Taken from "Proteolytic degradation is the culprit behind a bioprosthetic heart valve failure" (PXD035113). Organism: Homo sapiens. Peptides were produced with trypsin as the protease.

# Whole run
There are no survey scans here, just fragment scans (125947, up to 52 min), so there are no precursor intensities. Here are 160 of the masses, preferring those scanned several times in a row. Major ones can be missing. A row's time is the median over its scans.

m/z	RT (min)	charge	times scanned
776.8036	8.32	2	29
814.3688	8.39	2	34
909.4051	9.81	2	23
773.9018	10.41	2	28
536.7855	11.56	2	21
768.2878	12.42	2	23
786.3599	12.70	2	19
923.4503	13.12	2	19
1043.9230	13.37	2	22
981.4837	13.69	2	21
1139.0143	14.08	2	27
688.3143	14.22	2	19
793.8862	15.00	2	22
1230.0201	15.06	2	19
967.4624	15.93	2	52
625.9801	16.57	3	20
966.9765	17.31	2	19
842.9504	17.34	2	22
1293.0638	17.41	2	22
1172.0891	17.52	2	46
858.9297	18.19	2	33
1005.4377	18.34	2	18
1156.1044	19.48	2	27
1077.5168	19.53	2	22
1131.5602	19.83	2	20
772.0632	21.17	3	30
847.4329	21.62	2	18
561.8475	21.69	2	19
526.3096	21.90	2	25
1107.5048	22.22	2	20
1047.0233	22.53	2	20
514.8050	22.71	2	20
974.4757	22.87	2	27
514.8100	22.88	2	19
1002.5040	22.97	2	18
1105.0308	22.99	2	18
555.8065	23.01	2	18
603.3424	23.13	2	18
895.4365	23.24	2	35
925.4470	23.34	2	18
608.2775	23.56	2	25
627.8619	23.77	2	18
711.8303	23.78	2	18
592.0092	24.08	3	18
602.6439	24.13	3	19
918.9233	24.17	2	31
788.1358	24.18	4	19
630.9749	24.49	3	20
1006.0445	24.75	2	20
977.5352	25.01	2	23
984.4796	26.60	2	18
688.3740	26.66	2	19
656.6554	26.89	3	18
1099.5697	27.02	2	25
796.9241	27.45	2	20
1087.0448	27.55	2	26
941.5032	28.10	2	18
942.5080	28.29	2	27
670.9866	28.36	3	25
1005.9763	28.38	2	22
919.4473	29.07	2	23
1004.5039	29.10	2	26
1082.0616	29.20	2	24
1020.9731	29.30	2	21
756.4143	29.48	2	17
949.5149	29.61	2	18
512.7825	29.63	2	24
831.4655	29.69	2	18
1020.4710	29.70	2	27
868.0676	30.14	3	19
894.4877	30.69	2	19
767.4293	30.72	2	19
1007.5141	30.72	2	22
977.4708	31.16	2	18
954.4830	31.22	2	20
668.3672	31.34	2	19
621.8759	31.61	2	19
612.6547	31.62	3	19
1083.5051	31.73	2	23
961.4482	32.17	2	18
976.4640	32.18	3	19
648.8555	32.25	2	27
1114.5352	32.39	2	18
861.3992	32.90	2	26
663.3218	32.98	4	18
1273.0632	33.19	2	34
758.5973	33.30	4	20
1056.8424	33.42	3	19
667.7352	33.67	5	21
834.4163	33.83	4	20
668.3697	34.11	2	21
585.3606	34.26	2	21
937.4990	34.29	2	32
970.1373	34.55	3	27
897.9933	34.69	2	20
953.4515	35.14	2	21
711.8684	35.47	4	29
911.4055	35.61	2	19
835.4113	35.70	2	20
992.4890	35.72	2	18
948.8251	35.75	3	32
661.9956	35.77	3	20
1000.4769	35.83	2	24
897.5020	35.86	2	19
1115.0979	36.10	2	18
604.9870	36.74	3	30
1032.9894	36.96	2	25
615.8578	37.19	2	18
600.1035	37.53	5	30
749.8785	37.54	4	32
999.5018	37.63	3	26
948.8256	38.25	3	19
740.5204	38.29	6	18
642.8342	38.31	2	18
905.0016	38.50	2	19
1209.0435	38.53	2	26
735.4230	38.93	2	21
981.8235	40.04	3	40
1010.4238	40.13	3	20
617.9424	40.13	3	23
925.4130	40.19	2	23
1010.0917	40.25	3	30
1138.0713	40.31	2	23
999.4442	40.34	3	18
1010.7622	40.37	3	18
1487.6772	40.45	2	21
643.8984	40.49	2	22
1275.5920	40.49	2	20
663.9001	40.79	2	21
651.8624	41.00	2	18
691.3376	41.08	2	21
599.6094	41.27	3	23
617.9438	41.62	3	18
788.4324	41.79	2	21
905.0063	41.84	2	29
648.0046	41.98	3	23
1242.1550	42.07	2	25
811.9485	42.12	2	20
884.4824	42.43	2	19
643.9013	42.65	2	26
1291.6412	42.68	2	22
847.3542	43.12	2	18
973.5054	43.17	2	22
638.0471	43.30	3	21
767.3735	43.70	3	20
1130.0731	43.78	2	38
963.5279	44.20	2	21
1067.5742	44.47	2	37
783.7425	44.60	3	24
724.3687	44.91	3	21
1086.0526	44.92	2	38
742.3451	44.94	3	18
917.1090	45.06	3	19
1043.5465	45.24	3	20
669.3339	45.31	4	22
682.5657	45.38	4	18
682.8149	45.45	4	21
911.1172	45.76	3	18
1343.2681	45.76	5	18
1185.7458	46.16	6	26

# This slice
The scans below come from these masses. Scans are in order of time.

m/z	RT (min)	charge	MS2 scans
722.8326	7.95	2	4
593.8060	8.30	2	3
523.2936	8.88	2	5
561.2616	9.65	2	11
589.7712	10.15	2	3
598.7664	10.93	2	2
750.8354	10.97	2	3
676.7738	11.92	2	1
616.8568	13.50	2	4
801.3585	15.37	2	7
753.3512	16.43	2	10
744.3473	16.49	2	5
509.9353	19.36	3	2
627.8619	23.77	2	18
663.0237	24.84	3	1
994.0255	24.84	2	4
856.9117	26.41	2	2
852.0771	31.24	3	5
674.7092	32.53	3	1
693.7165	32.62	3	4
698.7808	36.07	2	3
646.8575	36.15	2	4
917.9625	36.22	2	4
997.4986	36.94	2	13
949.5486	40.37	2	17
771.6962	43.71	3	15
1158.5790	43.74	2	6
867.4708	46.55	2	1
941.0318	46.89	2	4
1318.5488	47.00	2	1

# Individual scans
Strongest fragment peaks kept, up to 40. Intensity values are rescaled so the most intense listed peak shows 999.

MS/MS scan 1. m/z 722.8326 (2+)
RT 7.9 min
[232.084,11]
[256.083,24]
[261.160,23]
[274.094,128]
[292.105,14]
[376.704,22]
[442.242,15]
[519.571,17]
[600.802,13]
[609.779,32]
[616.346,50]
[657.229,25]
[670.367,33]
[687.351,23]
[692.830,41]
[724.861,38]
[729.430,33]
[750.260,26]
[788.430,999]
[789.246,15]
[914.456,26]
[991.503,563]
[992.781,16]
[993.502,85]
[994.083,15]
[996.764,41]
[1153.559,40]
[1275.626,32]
Peak assignments: no assignments
Suggested sequence: no reliable match

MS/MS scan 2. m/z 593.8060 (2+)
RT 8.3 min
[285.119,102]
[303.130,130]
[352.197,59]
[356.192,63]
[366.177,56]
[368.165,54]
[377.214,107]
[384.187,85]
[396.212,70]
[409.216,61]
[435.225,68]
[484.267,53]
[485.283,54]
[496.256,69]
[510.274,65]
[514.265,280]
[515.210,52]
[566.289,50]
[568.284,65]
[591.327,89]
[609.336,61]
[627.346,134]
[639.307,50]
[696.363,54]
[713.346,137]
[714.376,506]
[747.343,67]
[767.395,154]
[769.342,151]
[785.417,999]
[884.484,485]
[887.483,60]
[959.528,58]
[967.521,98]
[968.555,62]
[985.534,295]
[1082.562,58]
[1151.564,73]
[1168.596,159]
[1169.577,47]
Peak assignments: 285.119: b3-H2O, 303.130: b3, 352.197: int(LHT), 384.187: b4-H2O, 484.267: y9-H2O^2, 496.256: y4-H2O, 514.265: y4, 609.336: y5-H2O, 627.346: y5, 696.363: y6-H2O, 714.376: y6, 785.417: y7, 884.484: y8, 967.521: y9-H2O, 985.534: y9
Suggested sequence: SNTVASLHTEK
Confidence in the match: firm

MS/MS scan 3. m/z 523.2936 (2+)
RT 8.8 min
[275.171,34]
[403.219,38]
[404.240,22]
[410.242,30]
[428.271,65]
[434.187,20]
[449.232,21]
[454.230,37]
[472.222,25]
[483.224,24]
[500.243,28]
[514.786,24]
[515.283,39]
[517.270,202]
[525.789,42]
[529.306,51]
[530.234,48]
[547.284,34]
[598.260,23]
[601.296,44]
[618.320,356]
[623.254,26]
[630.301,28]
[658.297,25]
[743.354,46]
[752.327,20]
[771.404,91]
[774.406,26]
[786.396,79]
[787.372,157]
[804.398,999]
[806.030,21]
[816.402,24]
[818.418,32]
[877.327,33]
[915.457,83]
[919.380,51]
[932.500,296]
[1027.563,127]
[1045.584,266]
Peak assignments: 275.171: y2, 428.271: b3, 500.243: y4-NH3, 514.786: parent-NH3^2, 517.270: y4, 529.306: b4, 530.234: int(WTNQ), 601.296: y5-NH3, 618.320: y5, 771.404: b6, 786.396: y6-H2O, 787.372: y6-NH3, 804.398: y6, 915.457: y7-NH3, 932.500: y7, 1045.584: parent
Suggested sequence: LKWTNQQK
Confidence in the match: firm

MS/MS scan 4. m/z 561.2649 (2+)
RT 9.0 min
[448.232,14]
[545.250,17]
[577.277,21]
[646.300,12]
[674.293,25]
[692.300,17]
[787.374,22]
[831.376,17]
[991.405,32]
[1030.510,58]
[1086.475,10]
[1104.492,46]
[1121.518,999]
Peak assignments: 448.232: y3, 545.250: b4, 577.277: y4, 646.300: a5, 674.293: b5, 692.300: y5, 787.374: b6, 831.376: y6-NH3, 991.405: y7-NH3, 1121.518: parent
Suggested sequence: LC[Carbamidomethyl]RDELC[Carbamidomethyl]R
Confidence in the match: good

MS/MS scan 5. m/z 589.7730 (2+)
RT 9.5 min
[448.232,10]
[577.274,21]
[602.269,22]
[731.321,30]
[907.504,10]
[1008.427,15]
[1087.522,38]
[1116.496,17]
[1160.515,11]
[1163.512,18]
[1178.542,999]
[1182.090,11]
Peak assignments: 448.232: y3, 577.274: y4, 602.269: b4, 1008.427: y7, 1178.542: parent
Suggested sequence: [Carbamidomethyl]-LC[Carbamidomethyl]RDELC[Carbamidomethyl]R
Confidence in the match: speculative

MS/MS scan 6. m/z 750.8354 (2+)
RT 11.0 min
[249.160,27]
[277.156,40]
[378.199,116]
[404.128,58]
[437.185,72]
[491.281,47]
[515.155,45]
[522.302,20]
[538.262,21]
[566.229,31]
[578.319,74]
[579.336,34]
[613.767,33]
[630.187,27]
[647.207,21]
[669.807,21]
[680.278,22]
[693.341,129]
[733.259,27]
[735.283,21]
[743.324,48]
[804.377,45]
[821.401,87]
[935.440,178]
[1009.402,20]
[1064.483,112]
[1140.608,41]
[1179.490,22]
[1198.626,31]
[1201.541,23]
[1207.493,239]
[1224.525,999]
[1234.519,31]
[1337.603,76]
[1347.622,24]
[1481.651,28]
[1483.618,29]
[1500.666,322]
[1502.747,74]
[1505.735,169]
Peak assignments: no assignments
Suggested sequence: not identified

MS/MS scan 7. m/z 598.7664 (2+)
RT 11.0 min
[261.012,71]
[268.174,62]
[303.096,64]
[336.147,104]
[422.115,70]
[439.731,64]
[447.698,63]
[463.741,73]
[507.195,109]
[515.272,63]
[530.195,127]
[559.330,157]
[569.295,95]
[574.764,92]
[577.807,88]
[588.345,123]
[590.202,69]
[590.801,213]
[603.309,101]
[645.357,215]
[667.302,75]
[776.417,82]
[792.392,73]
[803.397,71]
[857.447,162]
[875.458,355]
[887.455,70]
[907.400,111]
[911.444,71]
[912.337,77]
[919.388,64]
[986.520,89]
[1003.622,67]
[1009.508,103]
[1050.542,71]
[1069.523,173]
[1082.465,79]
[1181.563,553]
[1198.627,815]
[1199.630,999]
Peak assignments: 857.447: y8-H2O, 875.458: y8
Suggested sequence: C[Carbamidomethyl]C[Carbamidomethyl]QGVTDLSR at M+1
Confidence in the match: tentative

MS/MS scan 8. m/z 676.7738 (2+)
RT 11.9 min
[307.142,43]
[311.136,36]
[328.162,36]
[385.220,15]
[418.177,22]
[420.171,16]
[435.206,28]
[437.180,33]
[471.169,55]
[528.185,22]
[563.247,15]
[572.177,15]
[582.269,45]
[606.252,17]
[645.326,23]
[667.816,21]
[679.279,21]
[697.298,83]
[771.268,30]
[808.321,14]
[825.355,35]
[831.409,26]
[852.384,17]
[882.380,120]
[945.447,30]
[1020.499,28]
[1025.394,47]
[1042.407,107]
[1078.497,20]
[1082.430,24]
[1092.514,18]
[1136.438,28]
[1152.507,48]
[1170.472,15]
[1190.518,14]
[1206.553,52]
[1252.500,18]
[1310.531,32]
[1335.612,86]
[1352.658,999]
Peak assignments: 307.142: y2, 311.136: b3, 418.177: y3-NH3, 435.206: y3, 471.169: b4, 528.185: b5, 582.269: y4, 679.279: y5-H2O, 697.298: y5, 771.268: b7, 808.321: y6-NH3, 825.355: y6, 882.380: y7, 1025.394: y8-NH3, 1042.407: y8, 1170.472: y9
Suggested sequence: [Gln->pyro-Glu]-QAQC[Carbamidomethyl]GQDFQC[Carbamidomethyl]K
Confidence in the match: firm
Probably mixed in: RVEPYGENFNK (2+, m/z 676.83): 385.220: b3, 945.447: b8, 1092.514: b9, 1206.553: b10

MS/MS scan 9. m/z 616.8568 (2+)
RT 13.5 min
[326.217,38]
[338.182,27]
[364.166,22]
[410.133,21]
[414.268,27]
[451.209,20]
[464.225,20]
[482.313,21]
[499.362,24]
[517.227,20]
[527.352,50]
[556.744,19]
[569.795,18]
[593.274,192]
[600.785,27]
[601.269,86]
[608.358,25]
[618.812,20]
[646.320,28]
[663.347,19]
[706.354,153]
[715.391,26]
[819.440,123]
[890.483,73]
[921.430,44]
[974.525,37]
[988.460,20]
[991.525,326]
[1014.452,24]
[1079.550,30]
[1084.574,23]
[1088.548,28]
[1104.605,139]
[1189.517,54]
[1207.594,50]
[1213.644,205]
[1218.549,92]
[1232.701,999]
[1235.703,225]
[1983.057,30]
Peak assignments: 364.166: y3, 414.268: b4, 499.362: a5, 527.352: b5, 593.274: y5, 706.354: y6, 819.440: y7, 890.483: y8, 991.525: y9, 1104.605: y10, 1232.701: parent
Suggested sequence: KITAIITQGC[Carbamidomethyl]K
Confidence in the match: firm

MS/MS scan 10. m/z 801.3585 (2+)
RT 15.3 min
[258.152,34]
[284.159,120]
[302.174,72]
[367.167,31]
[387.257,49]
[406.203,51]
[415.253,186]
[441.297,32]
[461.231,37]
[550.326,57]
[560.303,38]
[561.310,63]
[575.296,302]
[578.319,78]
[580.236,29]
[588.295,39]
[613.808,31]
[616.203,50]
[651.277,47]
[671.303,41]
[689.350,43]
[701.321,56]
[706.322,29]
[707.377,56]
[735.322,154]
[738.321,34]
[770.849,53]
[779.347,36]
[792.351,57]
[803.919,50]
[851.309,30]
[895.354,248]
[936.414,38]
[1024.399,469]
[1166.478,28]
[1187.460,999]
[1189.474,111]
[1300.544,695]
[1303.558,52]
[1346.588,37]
Peak assignments: 284.159: y3-H2O, 302.174: y3, 575.296: y5, 735.322: y6, 792.351: y7, 1300.544: b11
Suggested sequence: RNVDNNPGC[Carbamidomethyl]LC[Carbamidomethyl]VPS
Confidence in the match: good

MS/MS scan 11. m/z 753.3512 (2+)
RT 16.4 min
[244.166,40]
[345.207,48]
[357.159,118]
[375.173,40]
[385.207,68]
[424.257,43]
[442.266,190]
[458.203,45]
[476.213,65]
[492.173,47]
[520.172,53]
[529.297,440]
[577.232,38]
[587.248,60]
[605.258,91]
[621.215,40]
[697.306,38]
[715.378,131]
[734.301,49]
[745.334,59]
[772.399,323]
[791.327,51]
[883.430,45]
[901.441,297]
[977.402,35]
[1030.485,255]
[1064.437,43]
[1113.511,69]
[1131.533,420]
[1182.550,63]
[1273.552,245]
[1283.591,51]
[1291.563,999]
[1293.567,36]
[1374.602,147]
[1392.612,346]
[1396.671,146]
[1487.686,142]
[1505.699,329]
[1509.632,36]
Peak assignments: 244.166: y2, 357.159: b3-H2O, 375.173: b3, 424.257: y4-H2O, 442.266: y4, 458.203: b4-H2O, 476.213: b4, 492.173: int(TC[Carbamidomethyl]TE), 520.172: int(C[Carbamidomethyl]TEE), 529.297: y5, 587.248: b5-H2O, 605.258: b5, 715.378: y6, 734.301: b6, 772.399: y7, 791.327: b7, 883.430: y8-H2O, 901.441: y8, 977.402: b8, 1030.485: y9, 1064.437: b9, 1131.533: y10, 1273.552: y11-H2O, 1291.563: y11, 1374.602: y12-H2O, 1392.612: y12, 1505.699: parent
Suggested sequence: ITC[Carbamidomethyl]TEEGWSPTPK
Confidence in the match: firm

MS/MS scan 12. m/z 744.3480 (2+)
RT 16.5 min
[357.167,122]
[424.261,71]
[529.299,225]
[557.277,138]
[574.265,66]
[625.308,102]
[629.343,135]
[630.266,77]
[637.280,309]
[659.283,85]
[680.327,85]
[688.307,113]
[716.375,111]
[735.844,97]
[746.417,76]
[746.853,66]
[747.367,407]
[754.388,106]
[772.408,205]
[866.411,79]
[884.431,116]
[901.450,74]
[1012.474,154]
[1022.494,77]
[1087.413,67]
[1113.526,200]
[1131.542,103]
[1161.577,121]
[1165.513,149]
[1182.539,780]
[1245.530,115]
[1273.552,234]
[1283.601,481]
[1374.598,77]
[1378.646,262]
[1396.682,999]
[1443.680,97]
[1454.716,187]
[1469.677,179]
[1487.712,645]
Against scan 11, the neutral mass is about 18.01 Da lighter. Recurring here: that scan's y5, y7 and y8. Shifted by that mass: scan 11's y9 to 1012.474, y10 to 1113.526, y11 to 1273.552, y12 to 1374.598.
Peak assignments: 424.261: y4-H2O, 529.299: y5, 637.280: y11^2, 754.388: y7-H2O, 772.408: y7, 901.450: y8, 1012.474: y9, 1113.526: y10, 1273.552: y11, 1374.598: y12
Suggested sequence: ITC[Carbamidomethyl]TE[Dehydrated]EGWSPTPK
Confidence in the match: fair
Alternatives: ITC[Carbamidomethyl]T[Dehydrated]EEGWSPTPK, speculative; ITC[Carbamidomethyl]TEE[Dehydrated]GWSPTPK, speculative

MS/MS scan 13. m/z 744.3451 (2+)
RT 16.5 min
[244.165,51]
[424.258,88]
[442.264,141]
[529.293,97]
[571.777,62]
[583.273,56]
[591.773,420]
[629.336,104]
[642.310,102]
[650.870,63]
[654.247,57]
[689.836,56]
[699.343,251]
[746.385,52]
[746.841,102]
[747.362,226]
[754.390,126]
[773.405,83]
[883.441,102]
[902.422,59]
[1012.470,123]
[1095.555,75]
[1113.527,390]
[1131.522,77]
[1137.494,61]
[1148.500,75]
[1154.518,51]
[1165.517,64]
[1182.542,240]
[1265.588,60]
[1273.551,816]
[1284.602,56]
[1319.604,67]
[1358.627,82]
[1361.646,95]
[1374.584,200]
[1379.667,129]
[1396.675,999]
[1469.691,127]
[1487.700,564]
Peak assignments: 244.165: y2, 424.258: y4-H2O, 442.264: y4, 754.390: y7, 883.441: y8, 1012.470: y9, 1113.527: y10, 1273.551: y11, 1374.584: y12
Suggested sequence: ITC[Carbamidomethyl]TEEGWS[Dehydrated]PTPK
Confidence in the match: tentative
Alternatives: ITC[Carbamidomethyl]TEE[Dehydrated]GWSPTPK, speculative; ITC[Carbamidomethyl]TE[Dehydrated]EGWSPTPK, speculative

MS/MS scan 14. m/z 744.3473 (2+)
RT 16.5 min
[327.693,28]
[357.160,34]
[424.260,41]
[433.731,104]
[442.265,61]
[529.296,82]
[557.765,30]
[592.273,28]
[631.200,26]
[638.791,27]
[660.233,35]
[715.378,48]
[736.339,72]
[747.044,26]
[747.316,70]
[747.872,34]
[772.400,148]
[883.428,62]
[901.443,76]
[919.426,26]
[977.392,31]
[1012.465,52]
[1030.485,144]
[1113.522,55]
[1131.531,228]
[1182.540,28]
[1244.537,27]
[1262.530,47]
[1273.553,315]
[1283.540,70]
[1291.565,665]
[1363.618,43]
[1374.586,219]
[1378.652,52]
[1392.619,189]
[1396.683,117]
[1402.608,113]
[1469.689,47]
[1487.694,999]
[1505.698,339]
Relative to scan 11, the neutral mass is about 18.01 Da lighter. Recurring here: that scan's y4, y5, y6, y7, y8, y9, y10 and y11. Moved by the same mass: that scan's b3 to 357.160.
Peak assignments: 357.160: b3, 424.260: y4-H2O, 442.265: y4, 529.296: y5, 715.378: y6, 772.400: y7, 883.428: y8-H2O, 901.443: y8, 1012.465: y9-H2O, 1030.485: y9, 1113.522: y10-H2O, 1131.531: y10, 1244.537: b11, 1273.553: y11-H2O, 1291.565: y11, 1487.694: parent
Suggested sequence: IT[Dehydrated]C[Carbamidomethyl]TEEGWSPTPK
Confidence in the match: fair

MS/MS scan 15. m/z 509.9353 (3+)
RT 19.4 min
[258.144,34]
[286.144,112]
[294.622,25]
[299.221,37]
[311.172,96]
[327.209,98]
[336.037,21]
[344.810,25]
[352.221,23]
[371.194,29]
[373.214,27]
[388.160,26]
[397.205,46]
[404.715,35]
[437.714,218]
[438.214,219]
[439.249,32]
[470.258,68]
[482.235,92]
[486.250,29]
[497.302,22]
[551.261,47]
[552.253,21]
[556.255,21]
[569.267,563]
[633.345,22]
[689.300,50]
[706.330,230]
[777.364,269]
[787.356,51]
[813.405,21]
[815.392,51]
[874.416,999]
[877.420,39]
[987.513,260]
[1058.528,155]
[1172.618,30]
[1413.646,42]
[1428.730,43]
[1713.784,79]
Peak assignments: 258.144: a3, 286.144: b3, 371.194: int(DAAL), 388.160: int(HSY), 437.714: y8^2, 438.214: y8^2 isotope, 470.258: b5, 482.235: y4, 551.261: y5-H2O, 556.255: int(PAHSY), 569.267: y5, 689.300: y6-NH3, 706.330: y6, 777.364: y7, 874.416: y8, 987.513: y9, 1058.528: y10, 1428.730: y14
Suggested sequence: VDAALALPAHSYSGR
Confidence in the match: firm

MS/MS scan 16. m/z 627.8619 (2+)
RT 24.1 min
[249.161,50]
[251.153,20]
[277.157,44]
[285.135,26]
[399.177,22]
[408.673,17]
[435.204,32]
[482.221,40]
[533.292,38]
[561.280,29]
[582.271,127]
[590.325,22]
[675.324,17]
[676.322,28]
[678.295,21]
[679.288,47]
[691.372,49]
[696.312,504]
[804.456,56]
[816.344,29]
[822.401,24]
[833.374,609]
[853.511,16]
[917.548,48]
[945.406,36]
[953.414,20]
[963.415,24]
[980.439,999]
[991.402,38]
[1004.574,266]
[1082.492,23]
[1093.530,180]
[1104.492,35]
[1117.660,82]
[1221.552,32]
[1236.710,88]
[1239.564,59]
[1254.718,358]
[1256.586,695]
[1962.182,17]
Peak assignments: 251.153: b2, 590.325: y5, 691.372: y6, 804.456: y7, 917.548: y8, 1004.574: y9, 1117.660: y10, 1254.718: parent
Suggested sequence: HLSLLTTLSNR
Confidence in the match: good
Probably mixed in: YIFHNFMER (2+, m/z 628.80): 277.157: b2, 435.204: y3, 561.280: b4, 582.271: y4, 675.324: b5, 696.312: y5, 833.374: y6, 980.439: y7, 1093.530: y8

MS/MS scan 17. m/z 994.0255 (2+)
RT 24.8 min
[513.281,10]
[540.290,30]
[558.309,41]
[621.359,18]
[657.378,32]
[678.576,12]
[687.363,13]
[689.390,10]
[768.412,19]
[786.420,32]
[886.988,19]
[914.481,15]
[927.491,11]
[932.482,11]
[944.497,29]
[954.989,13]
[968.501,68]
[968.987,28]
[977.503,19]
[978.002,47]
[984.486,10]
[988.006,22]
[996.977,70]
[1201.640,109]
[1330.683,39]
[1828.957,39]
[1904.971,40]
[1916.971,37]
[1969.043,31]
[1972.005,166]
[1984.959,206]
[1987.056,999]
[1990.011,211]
Peak assignments: 558.309: b5, 657.378: b6, 768.412: b7-H2O, 786.420: b7, 1201.640: y11, 1330.683: y12, 1987.056: parent
Suggested sequence: TITLEVEPSDTIENVKAK
Confidence in the match: tentative

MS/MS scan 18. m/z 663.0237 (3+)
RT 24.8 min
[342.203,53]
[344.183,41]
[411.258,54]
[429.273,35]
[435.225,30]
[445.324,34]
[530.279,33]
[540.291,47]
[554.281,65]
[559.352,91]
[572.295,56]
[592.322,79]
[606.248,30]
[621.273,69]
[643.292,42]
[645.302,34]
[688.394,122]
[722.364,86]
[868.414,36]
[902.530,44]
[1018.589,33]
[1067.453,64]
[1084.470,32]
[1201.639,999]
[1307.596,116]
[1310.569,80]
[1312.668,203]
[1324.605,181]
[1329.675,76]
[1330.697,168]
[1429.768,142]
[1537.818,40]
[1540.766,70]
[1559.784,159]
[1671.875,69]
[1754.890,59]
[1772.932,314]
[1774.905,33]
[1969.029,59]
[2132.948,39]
Peak assignments: 342.203: int(LEV), 344.183: int(TLE), 411.258: b4-H2O, 429.273: b4, 559.352: y5, 592.322: y11-H2O^2, 643.292: int(PSDTIE), 688.394: y6, 902.530: y8, 1201.639: y11, 1312.668: y12-H2O, 1330.697: y12, 1429.768: y13, 1540.766: y14-H2O, 1671.875: y15, 1754.890: y16-H2O, 1772.932: y16
Suggested sequence: TITLEVEPSDTIENVKAK
Confidence in the match: firm

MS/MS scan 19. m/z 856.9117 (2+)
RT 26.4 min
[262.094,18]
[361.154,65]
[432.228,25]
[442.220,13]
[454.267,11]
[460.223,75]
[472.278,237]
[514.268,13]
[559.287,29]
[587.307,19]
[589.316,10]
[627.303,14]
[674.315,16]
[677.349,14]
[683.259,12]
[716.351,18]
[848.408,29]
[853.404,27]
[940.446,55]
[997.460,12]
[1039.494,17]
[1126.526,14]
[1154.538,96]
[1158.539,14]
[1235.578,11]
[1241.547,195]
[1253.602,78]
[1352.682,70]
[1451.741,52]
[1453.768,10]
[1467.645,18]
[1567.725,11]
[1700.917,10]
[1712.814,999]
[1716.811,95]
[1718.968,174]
Peak assignments: 361.154: b3, 432.228: a4, 442.220: b4-H2O, 454.267: y4-H2O, 460.223: b4, 472.278: y4, 559.287: b5, 587.307: y5, 627.303: y11^2, 674.315: b6, 716.351: y6, 848.408: parent-NH3^2, 853.404: y7, 940.446: y8, 997.460: b9, 1039.494: y9, 1126.526: b10, 1154.538: y10, 1235.578: y11-H2O, 1241.547: b11, 1253.602: y11, 1352.682: y12, 1451.741: y13, 1467.645: b13, 1712.814: parent
Suggested sequence: TC[Carbamidomethyl]VVVDVSHEDPEVK
Confidence in the match: firm

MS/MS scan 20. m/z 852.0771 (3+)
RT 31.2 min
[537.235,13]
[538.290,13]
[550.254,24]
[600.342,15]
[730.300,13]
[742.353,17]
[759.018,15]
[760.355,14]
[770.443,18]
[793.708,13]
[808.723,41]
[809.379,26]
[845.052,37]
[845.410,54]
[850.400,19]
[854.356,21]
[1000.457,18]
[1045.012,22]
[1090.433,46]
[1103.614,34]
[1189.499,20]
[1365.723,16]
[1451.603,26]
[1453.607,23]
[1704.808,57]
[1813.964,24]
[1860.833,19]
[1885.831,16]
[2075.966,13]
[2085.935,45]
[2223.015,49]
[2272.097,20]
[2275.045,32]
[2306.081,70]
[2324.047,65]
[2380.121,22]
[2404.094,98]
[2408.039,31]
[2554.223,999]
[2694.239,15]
Peak assignments: 538.290: y5-H2O, 730.300: b6, 770.443: y7, 1090.433: b9, 1103.614: y10, 1189.499: b10, 1365.723: y12, 1451.603: b12, 1885.831: b16, 2085.935: b18, 2223.015: b19, 2306.081: b20-H2O, 2324.047: b20, 2554.223: parent
Suggested sequence: SC[Carbamidomethyl]RPNDVTC[Carbamidomethyl]VFDPVHTISHTVI
Confidence in the match: good

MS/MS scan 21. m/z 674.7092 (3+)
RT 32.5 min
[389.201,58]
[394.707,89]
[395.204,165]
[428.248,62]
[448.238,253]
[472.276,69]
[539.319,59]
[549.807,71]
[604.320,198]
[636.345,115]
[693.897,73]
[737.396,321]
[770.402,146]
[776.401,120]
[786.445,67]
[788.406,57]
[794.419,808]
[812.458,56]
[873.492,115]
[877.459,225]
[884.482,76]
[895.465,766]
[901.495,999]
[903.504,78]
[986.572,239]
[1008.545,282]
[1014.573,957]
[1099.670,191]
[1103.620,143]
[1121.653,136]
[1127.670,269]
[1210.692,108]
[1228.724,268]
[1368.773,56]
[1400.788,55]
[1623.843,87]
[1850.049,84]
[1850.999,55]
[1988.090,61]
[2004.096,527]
Peak assignments: 389.201: y7-NH3^2, 394.707: b9^2, 395.204: y3, 448.238: y8^2, 604.320: b7, 636.345: y5, 693.897: b15^2, 737.396: y6, 770.402: b9-H2O, 776.401: y7-H2O, 788.406: b9, 794.419: y7, 873.492: a10, 877.459: y8-H2O, 895.465: y8, 901.495: b10, 1008.545: y9, 1014.573: b11, 1099.670: a12, 1103.620: y10-H2O, 1121.653: y10, 1127.670: b12, 1210.692: b13-H2O, 1228.724: b13, 1368.773: b15-H2O, 1400.788: y13-H2O, 1850.049: y18-H2O, 1850.999: y18-NH3
Suggested sequence: GPHALGAPSLLLTGTQLYGR
Confidence in the match: good

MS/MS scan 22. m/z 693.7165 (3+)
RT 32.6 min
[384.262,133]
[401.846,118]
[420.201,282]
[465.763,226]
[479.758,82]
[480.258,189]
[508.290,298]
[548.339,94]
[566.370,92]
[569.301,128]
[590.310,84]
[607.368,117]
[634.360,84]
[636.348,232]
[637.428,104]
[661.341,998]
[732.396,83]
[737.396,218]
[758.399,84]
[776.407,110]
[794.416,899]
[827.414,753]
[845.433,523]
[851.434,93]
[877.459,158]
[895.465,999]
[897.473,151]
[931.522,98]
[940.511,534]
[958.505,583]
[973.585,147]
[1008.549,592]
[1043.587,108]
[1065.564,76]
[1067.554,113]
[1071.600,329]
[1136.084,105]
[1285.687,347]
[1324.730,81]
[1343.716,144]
Peak assignments: 420.201: b4, 479.758: b10^2, 508.290: y4, 590.310: b6, 634.360: b13-H2O^2, 636.348: y5, 661.341: b7, 737.396: y6, 758.399: b8, 776.407: y7-H2O, 794.416: y7, 827.414: b9-H2O, 845.433: b9, 877.459: y8-H2O, 895.465: y8, 940.511: b10-H2O, 958.505: b10, 1008.549: y9, 1071.600: b11, 1324.730: b14-H2O
Suggested sequence: [Carbamidomethyl]-GPHALGAPSLLLTGTQLYGR
Confidence in the match: tentative
Alternatives: GPH[Carbamidomethyl]ALGAPSLLLTGTQLYGR, speculative

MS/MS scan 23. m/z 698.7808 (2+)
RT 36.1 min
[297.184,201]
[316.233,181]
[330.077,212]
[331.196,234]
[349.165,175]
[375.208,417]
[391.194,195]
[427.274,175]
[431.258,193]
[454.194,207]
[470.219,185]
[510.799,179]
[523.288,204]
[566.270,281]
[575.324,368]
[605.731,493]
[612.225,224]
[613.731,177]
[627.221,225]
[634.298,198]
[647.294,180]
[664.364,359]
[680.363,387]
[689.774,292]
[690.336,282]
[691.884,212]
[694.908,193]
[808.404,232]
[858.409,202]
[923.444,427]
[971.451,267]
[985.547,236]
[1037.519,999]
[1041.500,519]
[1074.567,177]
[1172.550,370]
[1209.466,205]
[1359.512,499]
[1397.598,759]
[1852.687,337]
Peak assignments: 575.324: y4, 689.774: parent-H2O^2
Suggested sequence: DMDDEESWIKE
Confidence in the match: tentative

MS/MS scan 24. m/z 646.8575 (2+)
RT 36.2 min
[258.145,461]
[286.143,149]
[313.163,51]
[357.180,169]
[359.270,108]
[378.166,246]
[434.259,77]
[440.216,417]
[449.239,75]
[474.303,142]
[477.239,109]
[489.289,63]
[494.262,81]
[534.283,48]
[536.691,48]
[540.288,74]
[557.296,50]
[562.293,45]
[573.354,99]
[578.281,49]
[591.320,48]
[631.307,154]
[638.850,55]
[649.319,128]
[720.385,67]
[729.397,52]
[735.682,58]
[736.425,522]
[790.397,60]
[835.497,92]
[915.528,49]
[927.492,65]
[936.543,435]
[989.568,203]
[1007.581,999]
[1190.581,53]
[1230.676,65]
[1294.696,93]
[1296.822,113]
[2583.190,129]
Peak assignments: 258.145: a2, 286.143: b2, 357.180: b3, 359.270: y3, 378.166: int(YVD), 440.216: b4-H2O, 474.303: y4, 477.239: int(VYVD), 557.296: b5, 573.354: y5, 736.425: y6, 835.497: y7, 936.543: y8, 989.568: y9-H2O, 1007.581: y9
Suggested sequence: [Carbamidomethyl]-DLATVYVDVLK
Confidence in the match: tentative
Alternatives: D[Carbamidomethyl]LATVYVDVLK, speculative

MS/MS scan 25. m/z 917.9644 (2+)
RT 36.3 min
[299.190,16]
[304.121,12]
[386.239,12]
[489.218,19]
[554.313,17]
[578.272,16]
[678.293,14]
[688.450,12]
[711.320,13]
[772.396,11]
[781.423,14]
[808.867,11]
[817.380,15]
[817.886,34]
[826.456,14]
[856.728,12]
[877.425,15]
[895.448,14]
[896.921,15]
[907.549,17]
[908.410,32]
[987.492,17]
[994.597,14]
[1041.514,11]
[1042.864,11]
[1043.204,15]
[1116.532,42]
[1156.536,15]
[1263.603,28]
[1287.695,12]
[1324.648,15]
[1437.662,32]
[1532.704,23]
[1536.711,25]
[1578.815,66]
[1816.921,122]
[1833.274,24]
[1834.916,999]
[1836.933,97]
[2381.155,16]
Peak assignments: 386.239: b3, 554.313: b4-H2O, 678.293: y5, 987.492: y8, 1116.532: y9, 1263.603: y10, 1536.711: y12, 1834.916: parent
Suggested sequence: [Carbamidomethyl]-LKSWFEPLVEDMQR
Confidence in the match: speculative
Alternatives: LK[Carbamidomethyl]SWFEPLVEDMQR, speculative

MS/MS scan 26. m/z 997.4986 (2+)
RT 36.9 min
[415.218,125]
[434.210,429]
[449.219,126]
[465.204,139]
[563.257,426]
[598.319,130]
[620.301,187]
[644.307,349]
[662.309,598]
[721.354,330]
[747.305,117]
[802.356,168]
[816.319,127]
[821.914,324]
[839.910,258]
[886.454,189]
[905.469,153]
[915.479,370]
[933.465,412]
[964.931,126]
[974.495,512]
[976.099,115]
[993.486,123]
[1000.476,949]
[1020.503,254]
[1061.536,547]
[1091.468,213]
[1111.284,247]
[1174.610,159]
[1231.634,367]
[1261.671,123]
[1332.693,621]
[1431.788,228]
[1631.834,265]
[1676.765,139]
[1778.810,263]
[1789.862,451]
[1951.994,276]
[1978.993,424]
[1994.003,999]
Peak assignments: 434.210: b4, 563.257: b5, 620.301: y4, 644.307: b6-H2O, 662.309: b6, 721.354: y5, 905.469: a9, 933.465: b9, 974.495: y8, 1020.503: b10, 1061.536: y9, 1174.610: y10, 1231.634: y11, 1332.693: y12, 1631.834: y15
Suggested sequence: NTFAEVTGLSPGVTYYFK
Confidence in the match: firm

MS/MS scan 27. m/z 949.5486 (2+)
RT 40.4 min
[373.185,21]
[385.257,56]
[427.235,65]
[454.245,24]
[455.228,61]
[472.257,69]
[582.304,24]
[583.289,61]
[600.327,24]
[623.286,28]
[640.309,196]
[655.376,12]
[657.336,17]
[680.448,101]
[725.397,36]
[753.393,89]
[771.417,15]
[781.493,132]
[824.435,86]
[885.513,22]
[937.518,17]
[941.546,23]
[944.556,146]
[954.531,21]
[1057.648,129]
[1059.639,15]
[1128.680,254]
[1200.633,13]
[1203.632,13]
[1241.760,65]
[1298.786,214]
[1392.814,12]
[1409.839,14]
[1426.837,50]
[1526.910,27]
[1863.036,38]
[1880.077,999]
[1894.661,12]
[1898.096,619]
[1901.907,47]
Peak assignments: 373.185: b3, 385.257: y3, 454.245: b4-H2O, 455.228: b4-NH3, 472.257: b4, 582.304: b5-H2O, 583.289: b5-NH3, 640.309: b6-NH3, 657.336: b6, 680.448: y6, 753.393: b7-NH3, 781.493: y7, 824.435: b8-NH3, 885.513: y16^2, 937.518: b9-NH3, 944.556: y8, 954.531: b9, 1057.648: y9, 1128.680: y10, 1200.633: b11-H2O, 1241.760: y11, 1298.786: y12, 1409.839: y13-NH3, 1426.837: y13, 1898.096: parent
Suggested sequence: QPFVQGLALYTPVVLPR
Confidence in the match: firm

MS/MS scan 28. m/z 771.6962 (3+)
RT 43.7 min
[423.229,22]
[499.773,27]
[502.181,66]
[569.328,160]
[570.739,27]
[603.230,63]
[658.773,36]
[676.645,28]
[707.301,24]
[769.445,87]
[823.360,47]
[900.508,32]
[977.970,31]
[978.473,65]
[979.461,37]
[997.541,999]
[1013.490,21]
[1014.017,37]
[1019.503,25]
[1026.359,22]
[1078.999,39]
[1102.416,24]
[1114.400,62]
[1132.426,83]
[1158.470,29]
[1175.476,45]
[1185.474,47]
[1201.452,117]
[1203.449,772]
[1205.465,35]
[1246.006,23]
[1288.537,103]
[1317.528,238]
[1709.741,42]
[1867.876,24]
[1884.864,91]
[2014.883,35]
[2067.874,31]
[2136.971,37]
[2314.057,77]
Peak assignments: 569.328: y5, 769.445: y7, 977.970: y18^2, 978.473: y18^2 isotope, 997.541: y9, 1013.490: y19^2, 1132.426: b11, 1175.476: a12, 1203.449: b12
Suggested sequence: GTEAAGAM[Oxidation]FLEAIPMSIPPEVK plus a calcium ion in place of two protons (+37.947 Da), site not determined
Confidence in the match: tentative

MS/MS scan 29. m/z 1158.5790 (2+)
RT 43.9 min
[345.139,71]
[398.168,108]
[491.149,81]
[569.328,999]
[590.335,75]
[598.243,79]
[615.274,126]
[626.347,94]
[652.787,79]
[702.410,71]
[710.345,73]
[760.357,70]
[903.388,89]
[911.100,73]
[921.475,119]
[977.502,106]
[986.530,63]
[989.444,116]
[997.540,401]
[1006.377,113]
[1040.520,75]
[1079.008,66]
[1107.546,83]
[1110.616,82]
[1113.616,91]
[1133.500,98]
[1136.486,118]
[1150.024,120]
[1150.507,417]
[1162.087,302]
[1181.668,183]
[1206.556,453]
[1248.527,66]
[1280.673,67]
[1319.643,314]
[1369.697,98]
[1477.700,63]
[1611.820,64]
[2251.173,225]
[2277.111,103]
Peak assignments: 345.139: b3, 398.168: b4-H2O, 569.328: y5, 615.274: b7, 977.502: y19-H2O^2, 986.530: y19^2, 997.540: y9, 1110.616: y10, 1181.668: y11, 1206.556: b12, 1319.643: b13
Suggested sequence: [Carbamidomethyl]-GTEAAGAMFLEAIPMSIPPEVK
Confidence in the match: speculative
Alternatives: GTE[Carbamidomethyl]AAGAMFLEAIPMSIPPEVK, speculative

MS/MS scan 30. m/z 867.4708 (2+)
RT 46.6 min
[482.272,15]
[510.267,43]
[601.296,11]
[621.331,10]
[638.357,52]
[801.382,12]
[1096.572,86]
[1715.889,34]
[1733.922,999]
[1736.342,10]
Peak assignments: 482.272: a5, 510.267: b5, 601.296: y5, 621.331: b6-NH3, 638.357: b6, 801.382: y7, 1096.572: y10, 1733.922: parent
Suggested sequence: APNNLKPVVAEFYGSK
Confidence in the match: good

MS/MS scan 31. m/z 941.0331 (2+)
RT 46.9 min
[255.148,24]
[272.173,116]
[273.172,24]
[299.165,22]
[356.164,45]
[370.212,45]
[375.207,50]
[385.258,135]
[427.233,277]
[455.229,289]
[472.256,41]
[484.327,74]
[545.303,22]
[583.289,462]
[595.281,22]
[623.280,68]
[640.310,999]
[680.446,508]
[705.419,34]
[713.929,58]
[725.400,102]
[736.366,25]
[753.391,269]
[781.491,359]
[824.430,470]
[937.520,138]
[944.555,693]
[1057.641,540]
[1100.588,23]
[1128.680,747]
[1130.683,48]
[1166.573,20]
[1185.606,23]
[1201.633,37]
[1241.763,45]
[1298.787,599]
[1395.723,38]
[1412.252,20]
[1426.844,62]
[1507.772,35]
Relative to scan 27, this peptide measures about 17.03 Da lighter. The peaks in common include that scan's y6, y7, y8, y9, y10, y11, y12 and y13. Shifted by that mass: scan 27's b3 to 356.164, b4 to 455.229, b6 to 640.310, b9 to 937.520.
Peak assignments: 255.148: y2-NH3, 272.173: y2, 356.164: b3, 370.212: int(QGLA), 385.258: y3, 427.233: a4, 455.229: b4, 472.256: int(PFVQ), 484.327: y4, 583.289: b5, 623.280: b6-NH3, 640.310: b6, 680.446: y6, 705.419: y13-NH3^2, 713.929: y13^2, 725.400: a7, 736.366: b7-NH3, 753.391: b7, 781.491: y7, 824.430: b8, 937.520: b9, 944.555: y8, 1057.641: y9, 1100.588: b10, 1128.680: y10, 1201.633: b11, 1241.763: y11, 1298.787: y12, 1426.844: y13
Suggested sequence: [Gln->pyro-Glu]-QPFVQGLALYTPVVLPR
Confidence in the match: firm

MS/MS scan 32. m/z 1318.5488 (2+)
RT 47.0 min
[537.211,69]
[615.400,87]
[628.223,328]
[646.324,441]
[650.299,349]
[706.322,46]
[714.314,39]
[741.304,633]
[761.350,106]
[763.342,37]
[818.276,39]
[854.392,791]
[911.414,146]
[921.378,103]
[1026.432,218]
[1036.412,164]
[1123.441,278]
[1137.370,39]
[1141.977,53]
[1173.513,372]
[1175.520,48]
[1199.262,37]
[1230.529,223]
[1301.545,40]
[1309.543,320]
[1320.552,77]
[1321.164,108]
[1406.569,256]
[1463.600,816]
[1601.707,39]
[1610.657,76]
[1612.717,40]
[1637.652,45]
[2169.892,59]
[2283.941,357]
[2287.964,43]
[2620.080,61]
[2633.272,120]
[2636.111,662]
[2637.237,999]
Peak assignments: 628.223: b5, 646.324: y5, 741.304: b6, 761.350: y6, 854.392: b7, 911.414: b8, 921.378: y7, 1026.432: b9, 1036.412: y8, 1123.441: y9, 1141.977: y19^2, 1173.513: b10, 1230.529: b11, 1309.543: y10, 1406.569: y11, 1463.600: y12, 1610.657: y13, 2636.111: parent
Suggested sequence: C[Pyro-carbamidomethyl]PINC[Carbamidomethyl]LLGDFGPWSDC[Carbamidomethyl]DPC[Carbamidomethyl]IEK
Confidence in the match: fair

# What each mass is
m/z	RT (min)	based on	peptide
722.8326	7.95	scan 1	no label
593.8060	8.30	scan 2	SNTVASLHTEK
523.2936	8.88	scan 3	LKWTNQQK
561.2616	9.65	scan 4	LC[Carbamidomethyl]RDELC[Carbamidomethyl]R
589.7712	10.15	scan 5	[Carbamidomethyl]-LC[Carbamidomethyl]RDELC[Carbamidomethyl]R (only a guess)
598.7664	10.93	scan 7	C[Carbamidomethyl]C[Carbamidomethyl]QGVTDLSR at M+1 (uncertain)
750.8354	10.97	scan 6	no label
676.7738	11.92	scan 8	[Gln->pyro-Glu]-QAQC[Carbamidomethyl]GQDFQC[Carbamidomethyl]K
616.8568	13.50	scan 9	KITAIITQGC[Carbamidomethyl]K
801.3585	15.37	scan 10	RNVDNNPGC[Carbamidomethyl]LC[Carbamidomethyl]VPS
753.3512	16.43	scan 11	ITC[Carbamidomethyl]TEEGWSPTPK
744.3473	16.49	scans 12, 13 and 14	IT[Dehydrated]C[Carbamidomethyl]TEEGWSPTPK (uncertain)
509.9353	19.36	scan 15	VDAALALPAHSYSGR
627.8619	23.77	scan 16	HLSLLTTLSNR
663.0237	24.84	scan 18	TITLEVEPSDTIENVKAK
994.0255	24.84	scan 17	TITLEVEPSDTIENVKAK (uncertain)
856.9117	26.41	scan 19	TC[Carbamidomethyl]VVVDVSHEDPEVK
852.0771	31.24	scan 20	SC[Carbamidomethyl]RPNDVTC[Carbamidomethyl]VFDPVHTISHTVI
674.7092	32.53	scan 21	GPHALGAPSLLLTGTQLYGR
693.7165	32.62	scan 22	[Carbamidomethyl]-GPHALGAPSLLLTGTQLYGR (only a guess)
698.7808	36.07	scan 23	DMDDEESWIKE (uncertain)
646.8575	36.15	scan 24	[Carbamidomethyl]-DLATVYVDVLK (uncertain)
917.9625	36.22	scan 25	[Carbamidomethyl]-LKSWFEPLVEDMQR (only a guess)
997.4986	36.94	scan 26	NTFAEVTGLSPGVTYYFK
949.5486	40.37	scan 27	QPFVQGLALYTPVVLPR
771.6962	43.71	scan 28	GTEAAGAM[Oxidation]FLEAIPMSIPPEVK, carrying a calcium ion in place of two protons (+37.947 Da) at an undetermined site (only a guess)
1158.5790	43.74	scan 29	[Carbamidomethyl]-GTEAAGAMFLEAIPMSIPPEVK (only a guess)
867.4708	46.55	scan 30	APNNLKPVVAEFYGSK
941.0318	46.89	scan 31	[Gln->pyro-Glu]-QPFVQGLALYTPVVLPR
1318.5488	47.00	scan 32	C[Pyro-carbamidomethyl]PINC[Carbamidomethyl]LLGDFGPWSDC[Carbamidomethyl]DPC[Carbamidomethyl]IEK (uncertain)